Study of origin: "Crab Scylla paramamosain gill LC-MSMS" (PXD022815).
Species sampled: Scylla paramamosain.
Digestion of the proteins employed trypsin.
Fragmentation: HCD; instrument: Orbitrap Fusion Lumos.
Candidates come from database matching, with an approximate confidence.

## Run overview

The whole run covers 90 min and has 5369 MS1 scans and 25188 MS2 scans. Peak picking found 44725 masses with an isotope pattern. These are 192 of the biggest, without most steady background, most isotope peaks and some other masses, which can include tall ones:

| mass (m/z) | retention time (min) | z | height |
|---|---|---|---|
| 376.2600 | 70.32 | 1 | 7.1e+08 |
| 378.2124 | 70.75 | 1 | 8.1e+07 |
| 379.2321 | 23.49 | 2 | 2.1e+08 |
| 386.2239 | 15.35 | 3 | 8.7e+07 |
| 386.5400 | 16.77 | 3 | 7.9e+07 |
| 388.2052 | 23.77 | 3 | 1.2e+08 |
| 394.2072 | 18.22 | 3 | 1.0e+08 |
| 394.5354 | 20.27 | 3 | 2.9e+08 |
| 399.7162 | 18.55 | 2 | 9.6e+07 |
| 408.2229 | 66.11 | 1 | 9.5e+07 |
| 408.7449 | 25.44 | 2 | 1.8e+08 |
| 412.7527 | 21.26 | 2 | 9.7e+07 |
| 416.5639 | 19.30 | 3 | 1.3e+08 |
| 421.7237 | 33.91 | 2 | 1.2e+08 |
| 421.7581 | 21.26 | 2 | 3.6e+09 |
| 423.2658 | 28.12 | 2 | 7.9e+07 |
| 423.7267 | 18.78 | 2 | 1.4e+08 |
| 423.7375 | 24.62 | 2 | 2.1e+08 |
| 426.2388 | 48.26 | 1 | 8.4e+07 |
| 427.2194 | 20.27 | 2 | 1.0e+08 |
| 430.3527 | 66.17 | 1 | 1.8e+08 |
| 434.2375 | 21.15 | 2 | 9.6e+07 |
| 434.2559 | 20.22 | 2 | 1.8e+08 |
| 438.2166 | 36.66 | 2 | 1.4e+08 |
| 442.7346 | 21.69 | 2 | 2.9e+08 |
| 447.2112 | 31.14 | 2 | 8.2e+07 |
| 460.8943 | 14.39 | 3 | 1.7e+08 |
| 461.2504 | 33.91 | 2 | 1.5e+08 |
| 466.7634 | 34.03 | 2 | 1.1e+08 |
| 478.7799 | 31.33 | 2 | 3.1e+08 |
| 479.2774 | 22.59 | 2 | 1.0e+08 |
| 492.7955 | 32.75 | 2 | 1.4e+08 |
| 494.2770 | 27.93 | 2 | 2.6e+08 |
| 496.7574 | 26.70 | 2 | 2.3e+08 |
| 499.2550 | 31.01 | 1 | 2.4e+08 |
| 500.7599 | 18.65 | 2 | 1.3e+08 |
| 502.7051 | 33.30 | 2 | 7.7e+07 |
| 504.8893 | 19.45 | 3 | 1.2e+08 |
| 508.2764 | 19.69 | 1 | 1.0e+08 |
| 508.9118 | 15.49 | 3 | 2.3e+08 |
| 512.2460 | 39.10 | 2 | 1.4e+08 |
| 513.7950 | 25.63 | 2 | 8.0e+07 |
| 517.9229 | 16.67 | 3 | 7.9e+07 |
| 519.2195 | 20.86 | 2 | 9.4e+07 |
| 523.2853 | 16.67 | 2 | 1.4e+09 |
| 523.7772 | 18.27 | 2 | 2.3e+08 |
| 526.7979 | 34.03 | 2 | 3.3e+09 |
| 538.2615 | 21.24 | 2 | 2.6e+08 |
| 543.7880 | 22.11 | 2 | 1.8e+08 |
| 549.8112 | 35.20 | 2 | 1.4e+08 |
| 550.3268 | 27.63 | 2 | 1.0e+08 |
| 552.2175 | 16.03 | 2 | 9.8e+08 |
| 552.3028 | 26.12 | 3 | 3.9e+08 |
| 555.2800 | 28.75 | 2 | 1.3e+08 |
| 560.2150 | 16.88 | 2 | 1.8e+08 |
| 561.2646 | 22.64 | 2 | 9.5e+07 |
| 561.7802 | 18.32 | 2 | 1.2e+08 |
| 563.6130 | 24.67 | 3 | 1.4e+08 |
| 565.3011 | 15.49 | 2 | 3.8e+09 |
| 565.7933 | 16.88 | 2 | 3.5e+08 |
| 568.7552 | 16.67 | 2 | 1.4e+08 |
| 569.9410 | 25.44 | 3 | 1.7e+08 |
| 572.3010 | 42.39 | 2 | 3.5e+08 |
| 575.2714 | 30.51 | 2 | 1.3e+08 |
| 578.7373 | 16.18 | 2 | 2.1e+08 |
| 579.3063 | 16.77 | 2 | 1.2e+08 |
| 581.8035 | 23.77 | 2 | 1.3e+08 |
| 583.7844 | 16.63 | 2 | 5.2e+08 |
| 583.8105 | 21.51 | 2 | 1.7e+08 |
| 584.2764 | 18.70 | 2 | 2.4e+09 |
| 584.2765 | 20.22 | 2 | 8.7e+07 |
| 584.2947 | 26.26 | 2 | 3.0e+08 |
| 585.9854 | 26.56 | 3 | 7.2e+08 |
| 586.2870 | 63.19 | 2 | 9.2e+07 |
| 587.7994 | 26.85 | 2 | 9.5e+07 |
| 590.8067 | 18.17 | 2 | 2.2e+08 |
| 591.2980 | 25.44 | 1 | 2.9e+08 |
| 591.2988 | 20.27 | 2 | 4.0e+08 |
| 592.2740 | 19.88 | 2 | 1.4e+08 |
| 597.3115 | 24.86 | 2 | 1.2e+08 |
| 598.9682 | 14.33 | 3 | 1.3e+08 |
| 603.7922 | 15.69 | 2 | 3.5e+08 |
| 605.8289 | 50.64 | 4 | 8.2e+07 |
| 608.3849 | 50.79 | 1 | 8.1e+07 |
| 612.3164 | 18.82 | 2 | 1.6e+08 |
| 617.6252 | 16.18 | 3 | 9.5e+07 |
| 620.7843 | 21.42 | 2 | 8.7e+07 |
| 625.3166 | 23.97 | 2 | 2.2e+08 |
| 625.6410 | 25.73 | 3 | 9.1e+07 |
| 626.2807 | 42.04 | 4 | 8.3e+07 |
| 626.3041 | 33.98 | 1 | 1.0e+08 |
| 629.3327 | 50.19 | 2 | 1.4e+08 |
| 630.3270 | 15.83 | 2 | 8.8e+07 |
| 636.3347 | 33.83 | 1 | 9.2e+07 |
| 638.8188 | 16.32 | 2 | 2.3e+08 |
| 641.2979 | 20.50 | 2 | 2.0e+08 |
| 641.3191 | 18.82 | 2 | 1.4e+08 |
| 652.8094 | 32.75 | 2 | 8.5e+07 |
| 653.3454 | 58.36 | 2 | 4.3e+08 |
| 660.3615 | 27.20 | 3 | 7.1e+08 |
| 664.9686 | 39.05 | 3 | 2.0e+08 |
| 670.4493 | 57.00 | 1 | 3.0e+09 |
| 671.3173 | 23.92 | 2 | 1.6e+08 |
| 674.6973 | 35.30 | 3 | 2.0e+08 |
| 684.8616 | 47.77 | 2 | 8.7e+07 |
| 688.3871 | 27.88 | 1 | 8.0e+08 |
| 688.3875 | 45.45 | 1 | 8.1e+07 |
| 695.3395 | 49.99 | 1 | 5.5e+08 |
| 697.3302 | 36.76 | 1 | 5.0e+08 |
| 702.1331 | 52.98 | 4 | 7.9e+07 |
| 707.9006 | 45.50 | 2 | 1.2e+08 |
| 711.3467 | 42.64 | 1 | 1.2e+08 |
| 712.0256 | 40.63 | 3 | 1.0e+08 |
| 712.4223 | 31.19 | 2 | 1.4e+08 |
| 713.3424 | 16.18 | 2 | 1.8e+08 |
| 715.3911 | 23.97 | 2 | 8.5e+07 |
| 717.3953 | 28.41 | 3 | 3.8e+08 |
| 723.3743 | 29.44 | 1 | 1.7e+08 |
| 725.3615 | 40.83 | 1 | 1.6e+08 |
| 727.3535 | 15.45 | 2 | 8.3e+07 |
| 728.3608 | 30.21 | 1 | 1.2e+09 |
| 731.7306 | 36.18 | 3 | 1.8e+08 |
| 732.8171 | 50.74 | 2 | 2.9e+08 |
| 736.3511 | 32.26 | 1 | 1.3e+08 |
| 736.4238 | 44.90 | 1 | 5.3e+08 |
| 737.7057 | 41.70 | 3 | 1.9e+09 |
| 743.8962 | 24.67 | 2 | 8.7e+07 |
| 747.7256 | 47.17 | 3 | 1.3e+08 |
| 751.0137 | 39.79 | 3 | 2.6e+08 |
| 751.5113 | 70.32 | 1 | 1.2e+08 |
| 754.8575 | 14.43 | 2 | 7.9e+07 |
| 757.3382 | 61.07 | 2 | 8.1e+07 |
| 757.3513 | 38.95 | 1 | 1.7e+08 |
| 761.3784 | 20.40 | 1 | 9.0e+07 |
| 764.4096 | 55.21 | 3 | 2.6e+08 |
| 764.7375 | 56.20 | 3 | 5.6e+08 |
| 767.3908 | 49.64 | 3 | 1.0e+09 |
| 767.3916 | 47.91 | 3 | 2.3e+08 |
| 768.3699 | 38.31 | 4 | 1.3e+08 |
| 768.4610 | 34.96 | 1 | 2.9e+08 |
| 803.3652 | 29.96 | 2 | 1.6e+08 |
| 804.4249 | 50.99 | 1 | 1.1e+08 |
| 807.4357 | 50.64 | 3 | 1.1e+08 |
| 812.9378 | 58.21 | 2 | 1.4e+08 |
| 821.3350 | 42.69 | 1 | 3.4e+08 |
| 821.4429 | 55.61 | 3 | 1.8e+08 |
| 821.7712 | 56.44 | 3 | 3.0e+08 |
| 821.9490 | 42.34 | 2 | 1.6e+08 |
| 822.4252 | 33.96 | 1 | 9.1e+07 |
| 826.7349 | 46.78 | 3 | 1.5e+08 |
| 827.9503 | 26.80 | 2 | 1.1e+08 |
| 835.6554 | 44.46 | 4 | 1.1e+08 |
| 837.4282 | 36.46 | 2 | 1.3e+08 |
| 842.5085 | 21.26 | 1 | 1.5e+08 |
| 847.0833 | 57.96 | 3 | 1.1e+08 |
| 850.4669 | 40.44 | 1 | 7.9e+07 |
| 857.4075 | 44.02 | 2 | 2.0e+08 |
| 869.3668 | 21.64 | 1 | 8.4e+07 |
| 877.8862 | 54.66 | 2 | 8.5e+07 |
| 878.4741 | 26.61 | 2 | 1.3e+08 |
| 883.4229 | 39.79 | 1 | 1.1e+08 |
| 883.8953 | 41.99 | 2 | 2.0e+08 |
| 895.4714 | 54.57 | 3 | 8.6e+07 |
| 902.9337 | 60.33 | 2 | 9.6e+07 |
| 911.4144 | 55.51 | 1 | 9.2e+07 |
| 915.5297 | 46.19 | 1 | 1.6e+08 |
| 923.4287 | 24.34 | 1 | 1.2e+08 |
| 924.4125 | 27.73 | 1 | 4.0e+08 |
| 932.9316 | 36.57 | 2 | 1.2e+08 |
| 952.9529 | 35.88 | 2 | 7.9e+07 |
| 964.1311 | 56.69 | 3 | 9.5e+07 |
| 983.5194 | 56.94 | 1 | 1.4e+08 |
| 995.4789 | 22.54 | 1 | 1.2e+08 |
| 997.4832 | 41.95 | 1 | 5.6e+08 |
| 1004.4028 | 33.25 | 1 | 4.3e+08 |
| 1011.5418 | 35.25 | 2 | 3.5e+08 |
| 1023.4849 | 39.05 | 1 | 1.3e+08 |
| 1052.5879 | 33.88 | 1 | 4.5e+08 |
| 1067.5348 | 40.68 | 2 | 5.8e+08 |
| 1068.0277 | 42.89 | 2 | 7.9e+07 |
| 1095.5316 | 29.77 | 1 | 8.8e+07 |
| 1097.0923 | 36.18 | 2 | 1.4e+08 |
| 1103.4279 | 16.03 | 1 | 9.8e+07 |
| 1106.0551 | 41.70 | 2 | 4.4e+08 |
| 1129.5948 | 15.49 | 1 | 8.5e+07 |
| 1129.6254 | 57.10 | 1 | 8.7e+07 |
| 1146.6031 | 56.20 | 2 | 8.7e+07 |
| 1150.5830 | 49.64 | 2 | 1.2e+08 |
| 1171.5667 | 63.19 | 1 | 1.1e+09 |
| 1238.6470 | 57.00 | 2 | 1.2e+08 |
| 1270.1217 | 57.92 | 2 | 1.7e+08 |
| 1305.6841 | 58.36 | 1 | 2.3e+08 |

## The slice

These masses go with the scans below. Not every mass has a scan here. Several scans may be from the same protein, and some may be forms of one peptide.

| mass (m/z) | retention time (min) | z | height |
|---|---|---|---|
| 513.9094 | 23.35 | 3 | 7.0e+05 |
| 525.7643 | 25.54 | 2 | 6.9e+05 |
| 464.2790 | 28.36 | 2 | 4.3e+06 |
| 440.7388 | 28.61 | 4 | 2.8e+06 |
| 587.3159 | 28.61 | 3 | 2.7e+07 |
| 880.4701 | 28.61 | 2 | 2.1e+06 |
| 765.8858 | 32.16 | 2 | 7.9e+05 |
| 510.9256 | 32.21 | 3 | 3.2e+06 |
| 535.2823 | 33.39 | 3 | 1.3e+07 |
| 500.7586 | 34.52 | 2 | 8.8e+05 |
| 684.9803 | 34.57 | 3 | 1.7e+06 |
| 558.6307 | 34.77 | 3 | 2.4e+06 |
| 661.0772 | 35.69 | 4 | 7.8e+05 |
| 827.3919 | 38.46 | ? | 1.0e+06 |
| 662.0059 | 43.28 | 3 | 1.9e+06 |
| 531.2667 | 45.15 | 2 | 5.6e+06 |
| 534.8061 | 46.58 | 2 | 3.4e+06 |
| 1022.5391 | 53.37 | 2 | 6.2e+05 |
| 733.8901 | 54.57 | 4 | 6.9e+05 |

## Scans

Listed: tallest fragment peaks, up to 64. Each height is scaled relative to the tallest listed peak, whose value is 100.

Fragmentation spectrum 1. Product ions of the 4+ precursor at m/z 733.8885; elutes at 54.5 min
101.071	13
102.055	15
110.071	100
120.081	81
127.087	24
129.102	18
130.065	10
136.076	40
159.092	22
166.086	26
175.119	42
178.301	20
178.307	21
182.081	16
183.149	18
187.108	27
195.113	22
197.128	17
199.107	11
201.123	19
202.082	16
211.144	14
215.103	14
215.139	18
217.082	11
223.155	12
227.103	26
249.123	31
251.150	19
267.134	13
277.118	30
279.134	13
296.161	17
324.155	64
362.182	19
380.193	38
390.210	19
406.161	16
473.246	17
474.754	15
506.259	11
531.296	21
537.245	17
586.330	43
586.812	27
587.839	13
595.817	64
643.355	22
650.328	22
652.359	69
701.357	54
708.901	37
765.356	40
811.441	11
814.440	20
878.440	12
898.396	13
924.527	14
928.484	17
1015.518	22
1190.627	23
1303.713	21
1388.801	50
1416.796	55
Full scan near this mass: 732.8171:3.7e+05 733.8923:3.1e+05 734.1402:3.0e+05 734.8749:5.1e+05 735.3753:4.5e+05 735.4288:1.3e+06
Top hit: ELHLQGNRLELLPPEISNLDLM[+15.9949]SQR as its M+1 isotope (confidence 95%)
Matched peaks:
imm Q 101.071
a1 102.055
imm H 110.071
y1 175.119
internal LP-CO 183.149
internal PP 195.113
internal PE-CO 199.107
internal IS 201.123
internal SN 202.082
internal LP 211.144
a2 215.139
internal LH-CO 223.155
internal PE 227.103
internal LH 251.150
internal PPE 324.155
b3-H2O 362.182
b3 380.193
y3 390.210
y4-CH4SO 473.246
b8^2+ 474.754
b9^2+ 531.296
y4 537.245
y5-CH4SO 586.330
b10-H2O^2+ 586.812
b10^2+ 595.817
b11-H2O^2+ 643.355
y5 650.328
b11^2+ 652.359
y6-CH4SO 701.357
b12^2+ 708.901
y6 765.356
y7-CH4SO 814.440
y7 878.440
y8-CH4SO 928.484
y9-CH4SO 1015.518
b10 1190.627
b11 1303.713
a12 1388.801
b12 1416.796

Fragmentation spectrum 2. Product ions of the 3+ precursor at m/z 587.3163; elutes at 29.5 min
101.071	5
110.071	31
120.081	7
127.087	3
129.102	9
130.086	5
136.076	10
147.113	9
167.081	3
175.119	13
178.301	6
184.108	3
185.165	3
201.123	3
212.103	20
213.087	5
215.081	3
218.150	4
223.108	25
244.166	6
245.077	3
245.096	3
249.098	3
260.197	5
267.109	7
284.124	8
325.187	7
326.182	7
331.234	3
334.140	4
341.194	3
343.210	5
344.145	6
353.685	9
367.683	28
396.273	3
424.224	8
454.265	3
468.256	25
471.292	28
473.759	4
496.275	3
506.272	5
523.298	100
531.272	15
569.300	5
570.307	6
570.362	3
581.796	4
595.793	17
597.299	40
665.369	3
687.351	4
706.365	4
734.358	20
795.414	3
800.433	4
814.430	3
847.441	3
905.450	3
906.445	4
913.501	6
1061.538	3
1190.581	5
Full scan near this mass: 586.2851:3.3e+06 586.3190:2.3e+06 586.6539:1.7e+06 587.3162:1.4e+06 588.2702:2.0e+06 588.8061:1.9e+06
Top hit: RVPDEHIVDEVPNIK (confidence 99%)
Matched peaks:
imm H 110.071
b2-NH3^2+ 120.081
y1-H2O 129.102
y1-NH3 130.086
y1 147.113
internal PN-CO 184.108
internal PN 212.103
internal PD 213.087
internal DE 245.077
internal EH-H2O 249.098
y2 260.197
internal EH 267.109
internal PNI 325.187
internal VDE 344.145
b6^2+ 367.683
b7^2+ 424.224
y4-NH3 454.265
b4 468.256
y4 471.292
b8^2+ 473.759
b9^2+ 531.272
a5 569.300
y5 570.362
b10^2+ 595.793
b5 597.299
a6 706.365
b6 734.358
y7 814.430
b7 847.441
y8 913.501
b9 1061.538
b10 1190.581

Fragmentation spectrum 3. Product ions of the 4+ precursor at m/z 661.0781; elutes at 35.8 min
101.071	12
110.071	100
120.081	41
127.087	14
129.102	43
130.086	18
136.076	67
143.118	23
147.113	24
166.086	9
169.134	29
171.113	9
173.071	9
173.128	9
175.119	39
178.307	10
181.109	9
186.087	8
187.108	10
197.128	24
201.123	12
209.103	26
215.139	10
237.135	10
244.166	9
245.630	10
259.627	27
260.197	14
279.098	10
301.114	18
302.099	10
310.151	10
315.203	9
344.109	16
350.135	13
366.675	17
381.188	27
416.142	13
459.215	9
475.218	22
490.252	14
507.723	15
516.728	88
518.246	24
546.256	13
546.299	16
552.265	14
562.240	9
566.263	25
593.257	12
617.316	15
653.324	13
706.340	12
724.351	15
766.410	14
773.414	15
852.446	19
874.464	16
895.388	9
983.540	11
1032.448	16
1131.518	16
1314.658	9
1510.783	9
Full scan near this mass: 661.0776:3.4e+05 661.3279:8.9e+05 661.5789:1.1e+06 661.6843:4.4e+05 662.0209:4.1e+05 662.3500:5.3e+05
Top hit: HATAHVN[+0.9840]GQDVPVYDAIKDDAYLK (confidence 98%)
Matched peaks:
imm Q 101.071
imm H 110.071
y1-H2O 129.102
y1-NH3 130.086
imm Y 136.076
y1 147.113
internal VP-CO 169.134
a2 181.109
internal GQ 186.087
internal VP 197.128
b2 209.103
internal HV 237.135
b5^2+ 259.627
y2 260.197
internal YD 279.098
internal N[+0.9840]GQ 301.114
internal DDA 302.099
b3 310.151
internal YDA 350.135
b7^2+ 366.675
b4 381.188
internal N[+0.9840]GQD 416.142
b9^2+ 459.215
internal PVYD 475.218
a5 490.252
b10-H2O^2+ 507.723
b10^2+ 516.728
b5 518.246
internal PVYDA 546.256
b11^2+ 566.263
b6 617.316
y6-H2O 706.340
y6 724.351
y7 852.446
b10 1032.448
b11 1131.518
y11 1314.658
y13 1510.783

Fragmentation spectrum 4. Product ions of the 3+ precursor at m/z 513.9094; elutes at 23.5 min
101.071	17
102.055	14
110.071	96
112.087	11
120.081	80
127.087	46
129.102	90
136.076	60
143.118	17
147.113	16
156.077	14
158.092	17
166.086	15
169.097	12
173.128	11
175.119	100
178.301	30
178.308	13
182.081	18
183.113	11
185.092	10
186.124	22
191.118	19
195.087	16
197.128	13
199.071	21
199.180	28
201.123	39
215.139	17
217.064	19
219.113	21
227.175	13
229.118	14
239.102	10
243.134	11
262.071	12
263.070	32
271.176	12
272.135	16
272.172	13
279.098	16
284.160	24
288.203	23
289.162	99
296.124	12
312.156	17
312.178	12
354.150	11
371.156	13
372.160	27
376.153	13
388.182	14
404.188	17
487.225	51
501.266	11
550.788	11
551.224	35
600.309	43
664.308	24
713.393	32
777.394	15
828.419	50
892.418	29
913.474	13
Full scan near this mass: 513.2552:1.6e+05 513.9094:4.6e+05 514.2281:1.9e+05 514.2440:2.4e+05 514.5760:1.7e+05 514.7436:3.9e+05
Top hit: M[+15.9949]DLSGKDLLM[+15.9949]DNR (confidence 99%)
Matched peaks:
imm R-NH3 112.087
y1-NH3 158.092
y1 175.119
b2-CH4SO 199.071
b2 263.070
y2-NH3 272.135
y2 289.162
b3-CH4SO 312.156
b3 376.153
internal SGKD 388.182
y3 404.188
y4-CH4SO 487.225
y4 551.224
y5-CH4SO 600.309
y5 664.308
y6-CH4SO 713.393
y6 777.394
y7-CH4SO 828.419
y7 892.418

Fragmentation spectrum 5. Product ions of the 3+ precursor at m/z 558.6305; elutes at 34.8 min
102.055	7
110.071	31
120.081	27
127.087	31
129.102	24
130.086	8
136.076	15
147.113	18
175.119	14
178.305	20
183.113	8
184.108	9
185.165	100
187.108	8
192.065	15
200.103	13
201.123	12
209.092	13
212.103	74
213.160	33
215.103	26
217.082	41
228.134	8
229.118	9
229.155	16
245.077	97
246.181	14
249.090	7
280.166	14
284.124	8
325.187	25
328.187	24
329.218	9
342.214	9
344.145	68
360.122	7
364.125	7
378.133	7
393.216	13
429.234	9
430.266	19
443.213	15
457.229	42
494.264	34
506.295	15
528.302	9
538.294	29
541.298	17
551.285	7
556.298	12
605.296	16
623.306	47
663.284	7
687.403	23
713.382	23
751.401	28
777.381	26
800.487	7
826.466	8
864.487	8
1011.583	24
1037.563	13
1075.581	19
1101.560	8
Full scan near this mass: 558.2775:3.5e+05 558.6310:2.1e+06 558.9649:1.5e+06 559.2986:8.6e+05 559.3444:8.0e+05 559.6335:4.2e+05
Top hit: not identified

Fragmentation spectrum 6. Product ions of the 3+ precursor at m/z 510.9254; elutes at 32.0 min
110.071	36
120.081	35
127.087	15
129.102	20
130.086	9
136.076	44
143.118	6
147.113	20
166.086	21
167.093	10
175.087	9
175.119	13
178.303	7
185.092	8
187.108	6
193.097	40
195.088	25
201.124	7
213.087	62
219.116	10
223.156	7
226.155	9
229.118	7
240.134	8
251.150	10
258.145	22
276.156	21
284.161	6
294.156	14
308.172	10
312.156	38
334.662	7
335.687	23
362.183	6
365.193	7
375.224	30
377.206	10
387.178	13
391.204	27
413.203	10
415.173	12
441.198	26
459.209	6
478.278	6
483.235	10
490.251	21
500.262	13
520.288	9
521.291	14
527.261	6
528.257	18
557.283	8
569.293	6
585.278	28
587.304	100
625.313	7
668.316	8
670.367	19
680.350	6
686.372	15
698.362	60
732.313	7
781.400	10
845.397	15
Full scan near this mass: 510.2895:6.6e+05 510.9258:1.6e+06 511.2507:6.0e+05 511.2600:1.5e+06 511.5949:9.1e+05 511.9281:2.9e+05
Top hit: GYGHIGIM[+15.9949]VPDVEK (confidence 99%)
Matched peaks:
imm H 110.071
y1-H2O 129.102
y1-NH3 130.086
imm Y 136.076
y1 147.113
internal GH-CO 167.093
internal PD-CO 185.092
a2 193.097
internal GH 195.088
internal VE-CO 201.124
internal PD 213.087
internal HI-CO 223.156
internal VE 229.118
internal HI 251.150
y2-H2O 258.145
y2 276.156
y5^2+ 294.156
internal GHI 308.172
internal VPD 312.156
internal GHIG 365.193
y3 375.224
a4 387.178
b4 415.173
internal PDVE 441.198
y4 490.251
a5 500.262
b5 528.257
a6 557.283
y5-H2O 569.293
b6 585.278
y5 587.304
a7 670.367
b7-H2O 680.350
y6 686.372
b7 698.362
b8-CH4SO 781.400
b8 845.397

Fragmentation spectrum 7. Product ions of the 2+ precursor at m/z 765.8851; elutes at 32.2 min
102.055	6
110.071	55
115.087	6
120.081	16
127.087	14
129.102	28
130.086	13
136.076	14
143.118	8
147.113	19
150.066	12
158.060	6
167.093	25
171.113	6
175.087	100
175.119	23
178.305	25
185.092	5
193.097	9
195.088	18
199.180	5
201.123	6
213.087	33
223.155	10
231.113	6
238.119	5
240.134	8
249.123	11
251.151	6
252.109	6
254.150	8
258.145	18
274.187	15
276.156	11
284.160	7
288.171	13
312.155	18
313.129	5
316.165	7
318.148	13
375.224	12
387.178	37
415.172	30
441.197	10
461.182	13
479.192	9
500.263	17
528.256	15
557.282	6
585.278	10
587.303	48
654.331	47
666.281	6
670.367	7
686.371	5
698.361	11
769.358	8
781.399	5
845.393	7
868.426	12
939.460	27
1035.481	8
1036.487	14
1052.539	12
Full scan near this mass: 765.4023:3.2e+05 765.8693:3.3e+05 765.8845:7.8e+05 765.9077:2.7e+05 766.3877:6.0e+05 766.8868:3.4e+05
Same neutral mass as scan 6, at another charge and at about the same time. Recurring here: that scan's b6, b7, b8, y1, y2, y3, y5 and y6.
Top hit: GYGHIGIM[+15.9949]VPDVEK (confidence 99%)
Matched peaks:
imm E 102.055
imm H 110.071
y1-H2O 129.102
y1-NH3 130.086
imm Y 136.076
y1 147.113
a2 193.097
y2-H2O 258.145
y2 276.156
internal VPD 312.155
internal GIM[+15.9949] 318.148
y3 375.224
a4 387.178
b4 415.172
internal PDVE 441.197
a5 500.263
b5 528.256
a6 557.282
b6 585.278
y5 587.303
a7 670.367
y6 686.371
b7 698.361
b8-CH4SO 781.399
b8 845.393

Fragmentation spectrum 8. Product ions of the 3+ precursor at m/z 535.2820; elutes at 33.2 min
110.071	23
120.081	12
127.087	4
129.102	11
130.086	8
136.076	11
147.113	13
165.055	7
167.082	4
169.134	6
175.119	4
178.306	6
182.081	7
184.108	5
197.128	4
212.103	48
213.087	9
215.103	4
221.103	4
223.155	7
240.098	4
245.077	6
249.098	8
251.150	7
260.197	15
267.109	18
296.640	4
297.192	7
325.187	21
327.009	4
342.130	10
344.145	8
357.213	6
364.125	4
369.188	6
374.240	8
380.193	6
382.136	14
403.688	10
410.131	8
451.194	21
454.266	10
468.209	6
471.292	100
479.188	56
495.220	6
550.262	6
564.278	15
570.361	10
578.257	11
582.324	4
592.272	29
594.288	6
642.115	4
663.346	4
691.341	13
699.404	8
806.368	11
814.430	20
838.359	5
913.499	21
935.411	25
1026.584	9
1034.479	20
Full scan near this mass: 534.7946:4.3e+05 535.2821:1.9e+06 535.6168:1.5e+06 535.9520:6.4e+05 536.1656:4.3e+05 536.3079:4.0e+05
Compared with scan 2, the neutral mass is about 156.10 Da lighter. Recurring here: scan 2's y1, y2, y4, y5, y7 and y8. Shifted by that mass: scan 2's b6 to 578.257 (b5 here), b7 to 691.341 (b6 here), b10 to 1034.479 (b9 here).
Top hit: VPDEHIVDEVPNIK (confidence 99%)
Matched peaks:
imm H 110.071
y1-H2O 129.102
y1-NH3 130.086
y1 147.113
a2 169.134
b2 197.128
y2 260.197
internal PNI 325.187
internal PDE 342.130
internal VDE 344.145
y3-NH3 357.213
internal DEH-H2O 364.125
y3 374.240
internal EHI 380.193
internal DEH 382.136
y4-NH3 454.266
y4 471.292
internal PDEH 479.188
internal DEHI 495.220
a5 550.262
y5 570.361
b5 578.257
y10^2+ 582.324
internal PDEHI 592.272
a6 663.346
b6 691.341
y6 699.404
y7 814.430
y8 913.499
y9 1026.584
b9 1034.479

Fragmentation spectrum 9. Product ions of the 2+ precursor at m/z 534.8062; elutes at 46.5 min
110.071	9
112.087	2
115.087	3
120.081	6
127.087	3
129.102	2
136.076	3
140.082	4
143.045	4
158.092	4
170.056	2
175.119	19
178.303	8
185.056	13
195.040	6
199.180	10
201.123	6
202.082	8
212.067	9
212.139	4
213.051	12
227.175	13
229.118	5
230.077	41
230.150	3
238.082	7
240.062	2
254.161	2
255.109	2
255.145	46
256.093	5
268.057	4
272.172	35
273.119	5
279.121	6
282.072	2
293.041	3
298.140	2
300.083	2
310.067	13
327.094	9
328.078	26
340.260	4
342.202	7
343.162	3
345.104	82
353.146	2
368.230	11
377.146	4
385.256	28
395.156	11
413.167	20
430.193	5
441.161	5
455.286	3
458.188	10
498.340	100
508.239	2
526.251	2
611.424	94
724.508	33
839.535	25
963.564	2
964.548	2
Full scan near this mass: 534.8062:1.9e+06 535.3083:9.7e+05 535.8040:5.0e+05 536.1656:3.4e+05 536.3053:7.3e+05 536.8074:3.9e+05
Top hit: DNDLIILPR (confidence 99%)
Matched peaks:
imm R-NH3 112.087
y1-NH3 158.092
y1 175.119
internal LI-CO 199.180
internal DL-CO 201.123
a2 202.082
b2-H2O 212.067
b2-NH3 213.051
internal LI 227.175
internal DL 229.118
b2 230.077
y2-H2O 254.161
y2-NH3 255.145
y2 272.172
b3-H2O 327.094
b3-NH3 328.078
internal LII 340.260
internal DLI 342.202
internal NDL 343.162
b3 345.104
y3-NH3 368.230
y3 385.256
a4 430.193
b4-NH3 441.161
internal DLII 455.286
b4 458.188
y4 498.340
y5 611.424
y6 724.508
y7 839.535

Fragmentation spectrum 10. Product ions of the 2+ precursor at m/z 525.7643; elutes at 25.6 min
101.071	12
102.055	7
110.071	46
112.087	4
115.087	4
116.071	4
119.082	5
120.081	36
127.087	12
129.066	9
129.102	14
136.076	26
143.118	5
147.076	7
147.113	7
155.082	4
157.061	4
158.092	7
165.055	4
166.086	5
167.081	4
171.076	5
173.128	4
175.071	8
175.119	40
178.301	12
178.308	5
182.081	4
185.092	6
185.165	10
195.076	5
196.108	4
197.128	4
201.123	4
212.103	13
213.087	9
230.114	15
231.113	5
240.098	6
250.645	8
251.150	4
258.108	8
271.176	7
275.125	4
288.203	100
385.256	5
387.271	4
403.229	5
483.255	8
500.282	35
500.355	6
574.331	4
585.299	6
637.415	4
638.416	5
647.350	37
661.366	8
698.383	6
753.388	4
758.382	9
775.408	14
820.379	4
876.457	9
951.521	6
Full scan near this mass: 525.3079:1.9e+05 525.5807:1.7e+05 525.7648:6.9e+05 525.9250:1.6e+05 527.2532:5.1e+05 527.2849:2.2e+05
Top hit: SSTQFPDLR (confidence 99%)
Matched peaks:
imm Q 101.071
imm R-NH3 112.087
imm F 120.081
a2 147.076
b2-H2O 157.061
y1-NH3 158.092
b2 175.071
y1 175.119
internal PD-CO 185.092
internal TQ-H2O 212.103
internal PD 213.087
internal TQ 230.114
y4^2+ 250.645
b3-H2O 258.108
y2-NH3 271.176
y2 288.203
y3 403.229
y4-NH3 483.255
y4 500.282
y5 647.350
y6-NH3 758.382
y6 775.408
y7 876.457

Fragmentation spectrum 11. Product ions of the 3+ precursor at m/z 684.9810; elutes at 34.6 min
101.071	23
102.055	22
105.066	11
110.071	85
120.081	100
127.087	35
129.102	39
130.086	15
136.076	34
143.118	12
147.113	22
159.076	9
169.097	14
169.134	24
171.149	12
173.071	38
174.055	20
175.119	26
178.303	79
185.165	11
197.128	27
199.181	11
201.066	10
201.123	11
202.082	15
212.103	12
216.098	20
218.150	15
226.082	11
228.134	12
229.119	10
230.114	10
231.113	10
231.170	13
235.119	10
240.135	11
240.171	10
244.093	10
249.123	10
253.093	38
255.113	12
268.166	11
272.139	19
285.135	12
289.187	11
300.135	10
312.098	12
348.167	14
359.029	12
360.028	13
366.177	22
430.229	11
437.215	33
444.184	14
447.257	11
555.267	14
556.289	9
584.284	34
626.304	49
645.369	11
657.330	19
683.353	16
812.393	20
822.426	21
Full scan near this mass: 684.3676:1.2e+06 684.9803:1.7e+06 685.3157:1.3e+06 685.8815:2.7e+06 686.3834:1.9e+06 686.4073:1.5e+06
Top hit: HDIAFVEFENEM[+15.9949]QSAAAK (confidence 99%)
Matched peaks:
imm Q 101.071
imm E 102.055
imm H 110.071
imm F 120.081
y1-H2O 129.102
y1-NH3 130.086
y1 147.113
y2-NH3 201.123
internal SAA-H2O 212.103
y2 218.150
internal SAA 230.114
b2 253.093
y3 289.187
b3-H2O 348.167
b3 366.177
y5-NH3 430.229
b4 437.215
y5 447.257
a5 556.289
b5 584.284
b6 683.353
b7 812.393

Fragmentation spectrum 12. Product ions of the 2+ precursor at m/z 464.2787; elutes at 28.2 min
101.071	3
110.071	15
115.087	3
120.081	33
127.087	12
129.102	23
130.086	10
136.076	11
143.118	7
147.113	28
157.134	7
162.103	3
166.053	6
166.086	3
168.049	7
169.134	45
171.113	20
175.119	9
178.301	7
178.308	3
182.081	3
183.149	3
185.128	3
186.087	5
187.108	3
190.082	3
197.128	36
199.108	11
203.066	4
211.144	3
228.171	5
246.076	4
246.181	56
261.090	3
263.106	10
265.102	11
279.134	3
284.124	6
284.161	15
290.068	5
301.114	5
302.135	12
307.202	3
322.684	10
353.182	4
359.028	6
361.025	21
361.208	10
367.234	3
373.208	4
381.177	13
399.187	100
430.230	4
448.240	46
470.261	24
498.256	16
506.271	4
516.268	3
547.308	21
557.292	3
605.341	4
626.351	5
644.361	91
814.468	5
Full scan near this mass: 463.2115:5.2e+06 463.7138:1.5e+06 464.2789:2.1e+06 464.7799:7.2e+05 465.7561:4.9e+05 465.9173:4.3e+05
Top hit: LGIPVSDVK (confidence 99%)
Matched peaks:
y1-H2O 129.102
y1-NH3 130.086
a2 143.118
y1 147.113
b2 171.113
y2-H2O 228.171
y2 246.181
internal VSD-H2O 284.124
internal PVS 284.161
internal VSD 302.135
y6^2+ 322.684
y3 361.208
internal GIPV 367.234
internal PVSD 399.187
y4-H2O 430.230
y4 448.240
internal PVSDV 498.256
y5 547.308
y6-H2O 626.351
y6 644.361
y8 814.468

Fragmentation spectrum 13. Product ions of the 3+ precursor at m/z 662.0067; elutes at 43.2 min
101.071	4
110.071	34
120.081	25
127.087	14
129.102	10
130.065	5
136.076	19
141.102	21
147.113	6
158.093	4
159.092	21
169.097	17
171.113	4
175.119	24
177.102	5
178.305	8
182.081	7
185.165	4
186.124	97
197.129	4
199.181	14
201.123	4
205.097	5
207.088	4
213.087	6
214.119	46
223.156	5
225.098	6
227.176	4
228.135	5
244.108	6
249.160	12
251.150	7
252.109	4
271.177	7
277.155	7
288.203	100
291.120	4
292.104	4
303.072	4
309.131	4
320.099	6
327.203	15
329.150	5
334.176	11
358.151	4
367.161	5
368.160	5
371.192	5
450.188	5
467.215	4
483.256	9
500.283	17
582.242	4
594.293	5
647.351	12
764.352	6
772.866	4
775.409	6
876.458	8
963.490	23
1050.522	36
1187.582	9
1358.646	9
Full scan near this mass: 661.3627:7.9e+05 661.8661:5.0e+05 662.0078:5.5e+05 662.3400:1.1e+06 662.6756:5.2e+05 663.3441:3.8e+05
Compared with scan 10, the neutral mass is about 933.48 Da heavier. Recurring here: that scan's y1, y2, y4, y5, y6 and y7.
Top hit: NVIIWGNHSSTQFPDLR (confidence 99%)
Matched peaks:
imm Q 101.071
imm H 110.071
imm F 120.081
y1-NH3 158.093
imm W 159.092
y1 175.119
a2 186.124
internal II-CO 199.181
internal HS-H2O 207.088
internal PD 213.087
b2 214.119
internal HS 225.098
internal II 227.176
internal WG 244.108
internal NH 252.109
y2-NH3 271.177
y2 288.203
internal GNH 309.131
b3 327.203
internal WGN 358.151
y4-NH3 483.256
y4 500.283
y10^2+ 594.293
y5 647.351
y13-NH3^2+ 764.352
y13^2+ 772.866
y6 775.409
y7 876.458
y8 963.490
y9 1050.522
y10 1187.582
y12 1358.646

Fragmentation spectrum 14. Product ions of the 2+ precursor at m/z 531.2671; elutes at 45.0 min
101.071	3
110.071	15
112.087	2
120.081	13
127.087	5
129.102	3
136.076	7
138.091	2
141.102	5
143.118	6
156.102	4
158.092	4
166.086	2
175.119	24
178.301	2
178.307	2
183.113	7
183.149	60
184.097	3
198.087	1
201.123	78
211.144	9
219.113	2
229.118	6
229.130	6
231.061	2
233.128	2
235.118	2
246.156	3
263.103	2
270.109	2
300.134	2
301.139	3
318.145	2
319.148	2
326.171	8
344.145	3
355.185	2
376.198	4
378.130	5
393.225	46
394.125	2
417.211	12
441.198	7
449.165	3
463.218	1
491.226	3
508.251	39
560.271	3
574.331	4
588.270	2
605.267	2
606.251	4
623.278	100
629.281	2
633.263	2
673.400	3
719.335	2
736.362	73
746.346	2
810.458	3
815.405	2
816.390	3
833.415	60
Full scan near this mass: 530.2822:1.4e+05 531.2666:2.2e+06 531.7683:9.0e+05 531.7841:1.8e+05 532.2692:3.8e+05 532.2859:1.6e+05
Top hit: DLPIDDFAR (confidence 99%)
Matched peaks:
imm R-NH3 112.087
imm F 120.081
y1-NH3 158.092
y1 175.119
internal LP-CO 183.149
a2 201.123
internal LP 211.144
internal FA 219.113
b2 229.118
y2-NH3 229.130
internal DD 231.061
y2 246.156
internal DF 263.103
b3 326.171
internal IDD 344.145
y3-NH3 376.198
internal DDF 378.130
y3 393.225
y7^2+ 417.211
internal PIDD 441.198
internal DDFA 449.165
y4-NH3 491.226
y4 508.251
internal PIDDF 588.270
y5-H2O 605.267
y5-NH3 606.251
y5 623.278
y6-NH3 719.335
y6 736.362
y7-H2O 815.405
y7 833.415

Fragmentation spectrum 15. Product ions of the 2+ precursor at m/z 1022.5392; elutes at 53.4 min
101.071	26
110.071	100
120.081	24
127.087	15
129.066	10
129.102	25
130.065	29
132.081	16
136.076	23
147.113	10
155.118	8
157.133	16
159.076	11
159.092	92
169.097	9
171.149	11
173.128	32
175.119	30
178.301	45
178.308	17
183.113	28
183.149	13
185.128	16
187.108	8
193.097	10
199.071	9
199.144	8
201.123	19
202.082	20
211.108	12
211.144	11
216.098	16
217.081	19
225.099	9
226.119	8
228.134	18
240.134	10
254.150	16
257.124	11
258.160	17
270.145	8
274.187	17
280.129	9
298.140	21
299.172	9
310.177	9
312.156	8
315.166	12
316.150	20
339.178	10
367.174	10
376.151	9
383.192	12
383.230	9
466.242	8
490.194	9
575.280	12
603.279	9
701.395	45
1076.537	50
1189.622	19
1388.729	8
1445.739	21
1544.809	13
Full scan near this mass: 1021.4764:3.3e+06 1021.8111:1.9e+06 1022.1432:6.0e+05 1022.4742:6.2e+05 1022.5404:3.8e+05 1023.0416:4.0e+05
Top hit: ALSEVVGAQLPYDNLAEVR (confidence 99%)
Matched peaks:
imm Q 101.071
imm Y 136.076
a2 157.133
y1 175.119
b2 185.128
internal VGA 228.134
b3-H2O 254.150
internal GAQ 257.124
y2 274.187
internal SEV-H2O 298.140
internal NLA 299.172
internal SEV 316.150
internal PYD 376.151
b4-H2O 383.192
internal PYDN 490.194
internal PYDNL 603.279
y6 701.395
y9 1076.537
y10 1189.622
y12 1388.729
y13 1445.739
y14 1544.809

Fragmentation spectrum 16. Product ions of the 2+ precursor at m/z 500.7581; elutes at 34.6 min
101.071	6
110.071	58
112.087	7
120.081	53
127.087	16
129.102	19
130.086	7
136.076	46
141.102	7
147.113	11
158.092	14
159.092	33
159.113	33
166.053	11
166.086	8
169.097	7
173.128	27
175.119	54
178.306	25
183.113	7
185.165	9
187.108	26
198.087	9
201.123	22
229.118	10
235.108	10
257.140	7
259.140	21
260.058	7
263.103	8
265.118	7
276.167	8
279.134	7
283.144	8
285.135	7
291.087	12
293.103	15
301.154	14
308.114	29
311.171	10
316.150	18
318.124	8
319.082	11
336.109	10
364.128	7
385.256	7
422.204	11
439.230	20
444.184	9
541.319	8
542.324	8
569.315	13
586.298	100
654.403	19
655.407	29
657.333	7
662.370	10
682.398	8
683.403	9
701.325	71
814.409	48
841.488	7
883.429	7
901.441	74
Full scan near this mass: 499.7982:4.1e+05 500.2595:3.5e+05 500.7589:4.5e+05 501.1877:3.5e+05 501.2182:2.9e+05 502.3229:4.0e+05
Top hit: VSLDFYTR (confidence 99%)
Matched peaks:
imm R-NH3 112.087
imm F 120.081
imm Y 136.076
y1-NH3 158.092
a2 159.113
b2-H2O 169.097
internal SL-CO 173.128
y1 175.119
internal SL-H2O 183.113
b2 187.108
internal SL 201.123
internal LD 229.118
internal DF-CO 235.108
y2-NH3 259.140
internal DF 263.103
internal YT 265.118
y2 276.167
internal SLD 316.150
y3-NH3 422.204
y3 439.230
y4 586.298
y5 701.325
y6 814.409
y7-H2O 883.429
y7 901.441

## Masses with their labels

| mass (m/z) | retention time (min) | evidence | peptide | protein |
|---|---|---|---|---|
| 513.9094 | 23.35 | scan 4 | M[+15.9949]DLSGKDLLM[+15.9949]DNR | CREG-like beta-barrel domain-containing protein (A0AAW0UWT1) |
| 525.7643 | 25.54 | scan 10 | SSTQFPDLR | Malate dehydrogenase (A0AAW0TZ56) |
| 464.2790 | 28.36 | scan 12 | LGIPVSDVK | Malate dehydrogenase (A0AAW0TZ56) |
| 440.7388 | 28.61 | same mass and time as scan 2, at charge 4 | RVPDEHIVDEVPNIK | Cryptocyanin (A0AAW0UDB6) |
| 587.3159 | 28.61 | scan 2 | RVPDEHIVDEVPNIK | Cryptocyanin (A0AAW0UDB6) |
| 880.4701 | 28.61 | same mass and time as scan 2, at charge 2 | RVPDEHIVDEVPNIK | Cryptocyanin (A0AAW0UDB6) |
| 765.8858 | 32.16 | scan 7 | GYGHIGIM[+15.9949]VPDVEK | Lactoylglutathione lyase (A0AAW0TXH7) |
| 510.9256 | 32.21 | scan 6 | GYGHIGIM[+15.9949]VPDVEK | Lactoylglutathione lyase (A0AAW0TXH7) |
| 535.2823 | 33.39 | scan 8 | VPDEHIVDEVPNIK | Cryptocyanin (A0AAW0UDB6) |
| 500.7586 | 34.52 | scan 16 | VSLDFYTR | Lactoylglutathione lyase (A0AAW0TXH7) |
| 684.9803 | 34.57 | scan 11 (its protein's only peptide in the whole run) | HDIAFVEFENEM[+15.9949]QSAAAK | RRM domain-containing protein (A0AAW0USV2) (rests on one peptide) |
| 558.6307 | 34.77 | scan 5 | unknown | - |
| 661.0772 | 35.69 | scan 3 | HATAHVN[+0.9840]GQDVPVYDAIKDDAYLK | Malate dehydrogenase (A0AAW0TZ56) |
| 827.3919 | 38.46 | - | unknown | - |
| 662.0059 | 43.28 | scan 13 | NVIIWGNHSSTQFPDLR | Malate dehydrogenase (A0AAW0TZ56) |
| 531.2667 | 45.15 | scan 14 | DLPIDDFAR | Malate dehydrogenase (A0AAW0TZ56) |
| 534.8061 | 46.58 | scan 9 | DNDLIILPR | Disease resistance R13L4/SHOC-2-like LRR domain-containing protein (A0AAW0SU11) |
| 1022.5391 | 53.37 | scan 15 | ALSEVVGAQLPYDNLAEVR | NADH-ubiquinone oxidoreductase 75 kDa subunit, mitochondrial (A0AAW0UQ39) |
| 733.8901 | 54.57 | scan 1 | ELHLQGNRLELLPPEISNLDLM[+15.9949]SQR as its M+1 isotope | Disease resistance R13L4/SHOC-2-like LRR domain-containing protein (A0AAW0SU11) |

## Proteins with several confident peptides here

- Scans 1 and 9: 2 peptides of Disease resistance R13L4/SHOC-2-like LRR domain-containing protein (O3P69_011113, A0AAW0SU11). These scans cover residues 167-175 and 185-209 of its 276 residues.
- Scans 2 and 8: 2 peptides of Cryptocyanin (O3P69_003805, A0AAW0UDB6). These scans cover residues 646-660 of its 678 residues.
- Scans 3, 10, 12, 13 and 14: 5 peptides of Malate dehydrogenase (O3P69_013232, A0AAW0TZ56). These scans cover residues 171-220 and 301-309 of its 332 residues.
- Scans 6, 7 and 16: 2 peptides of Lactoylglutathione lyase (O3P69_017550, A0AAW0TXH7). These scans cover residues 40-47 and 121-134 of its 181 residues.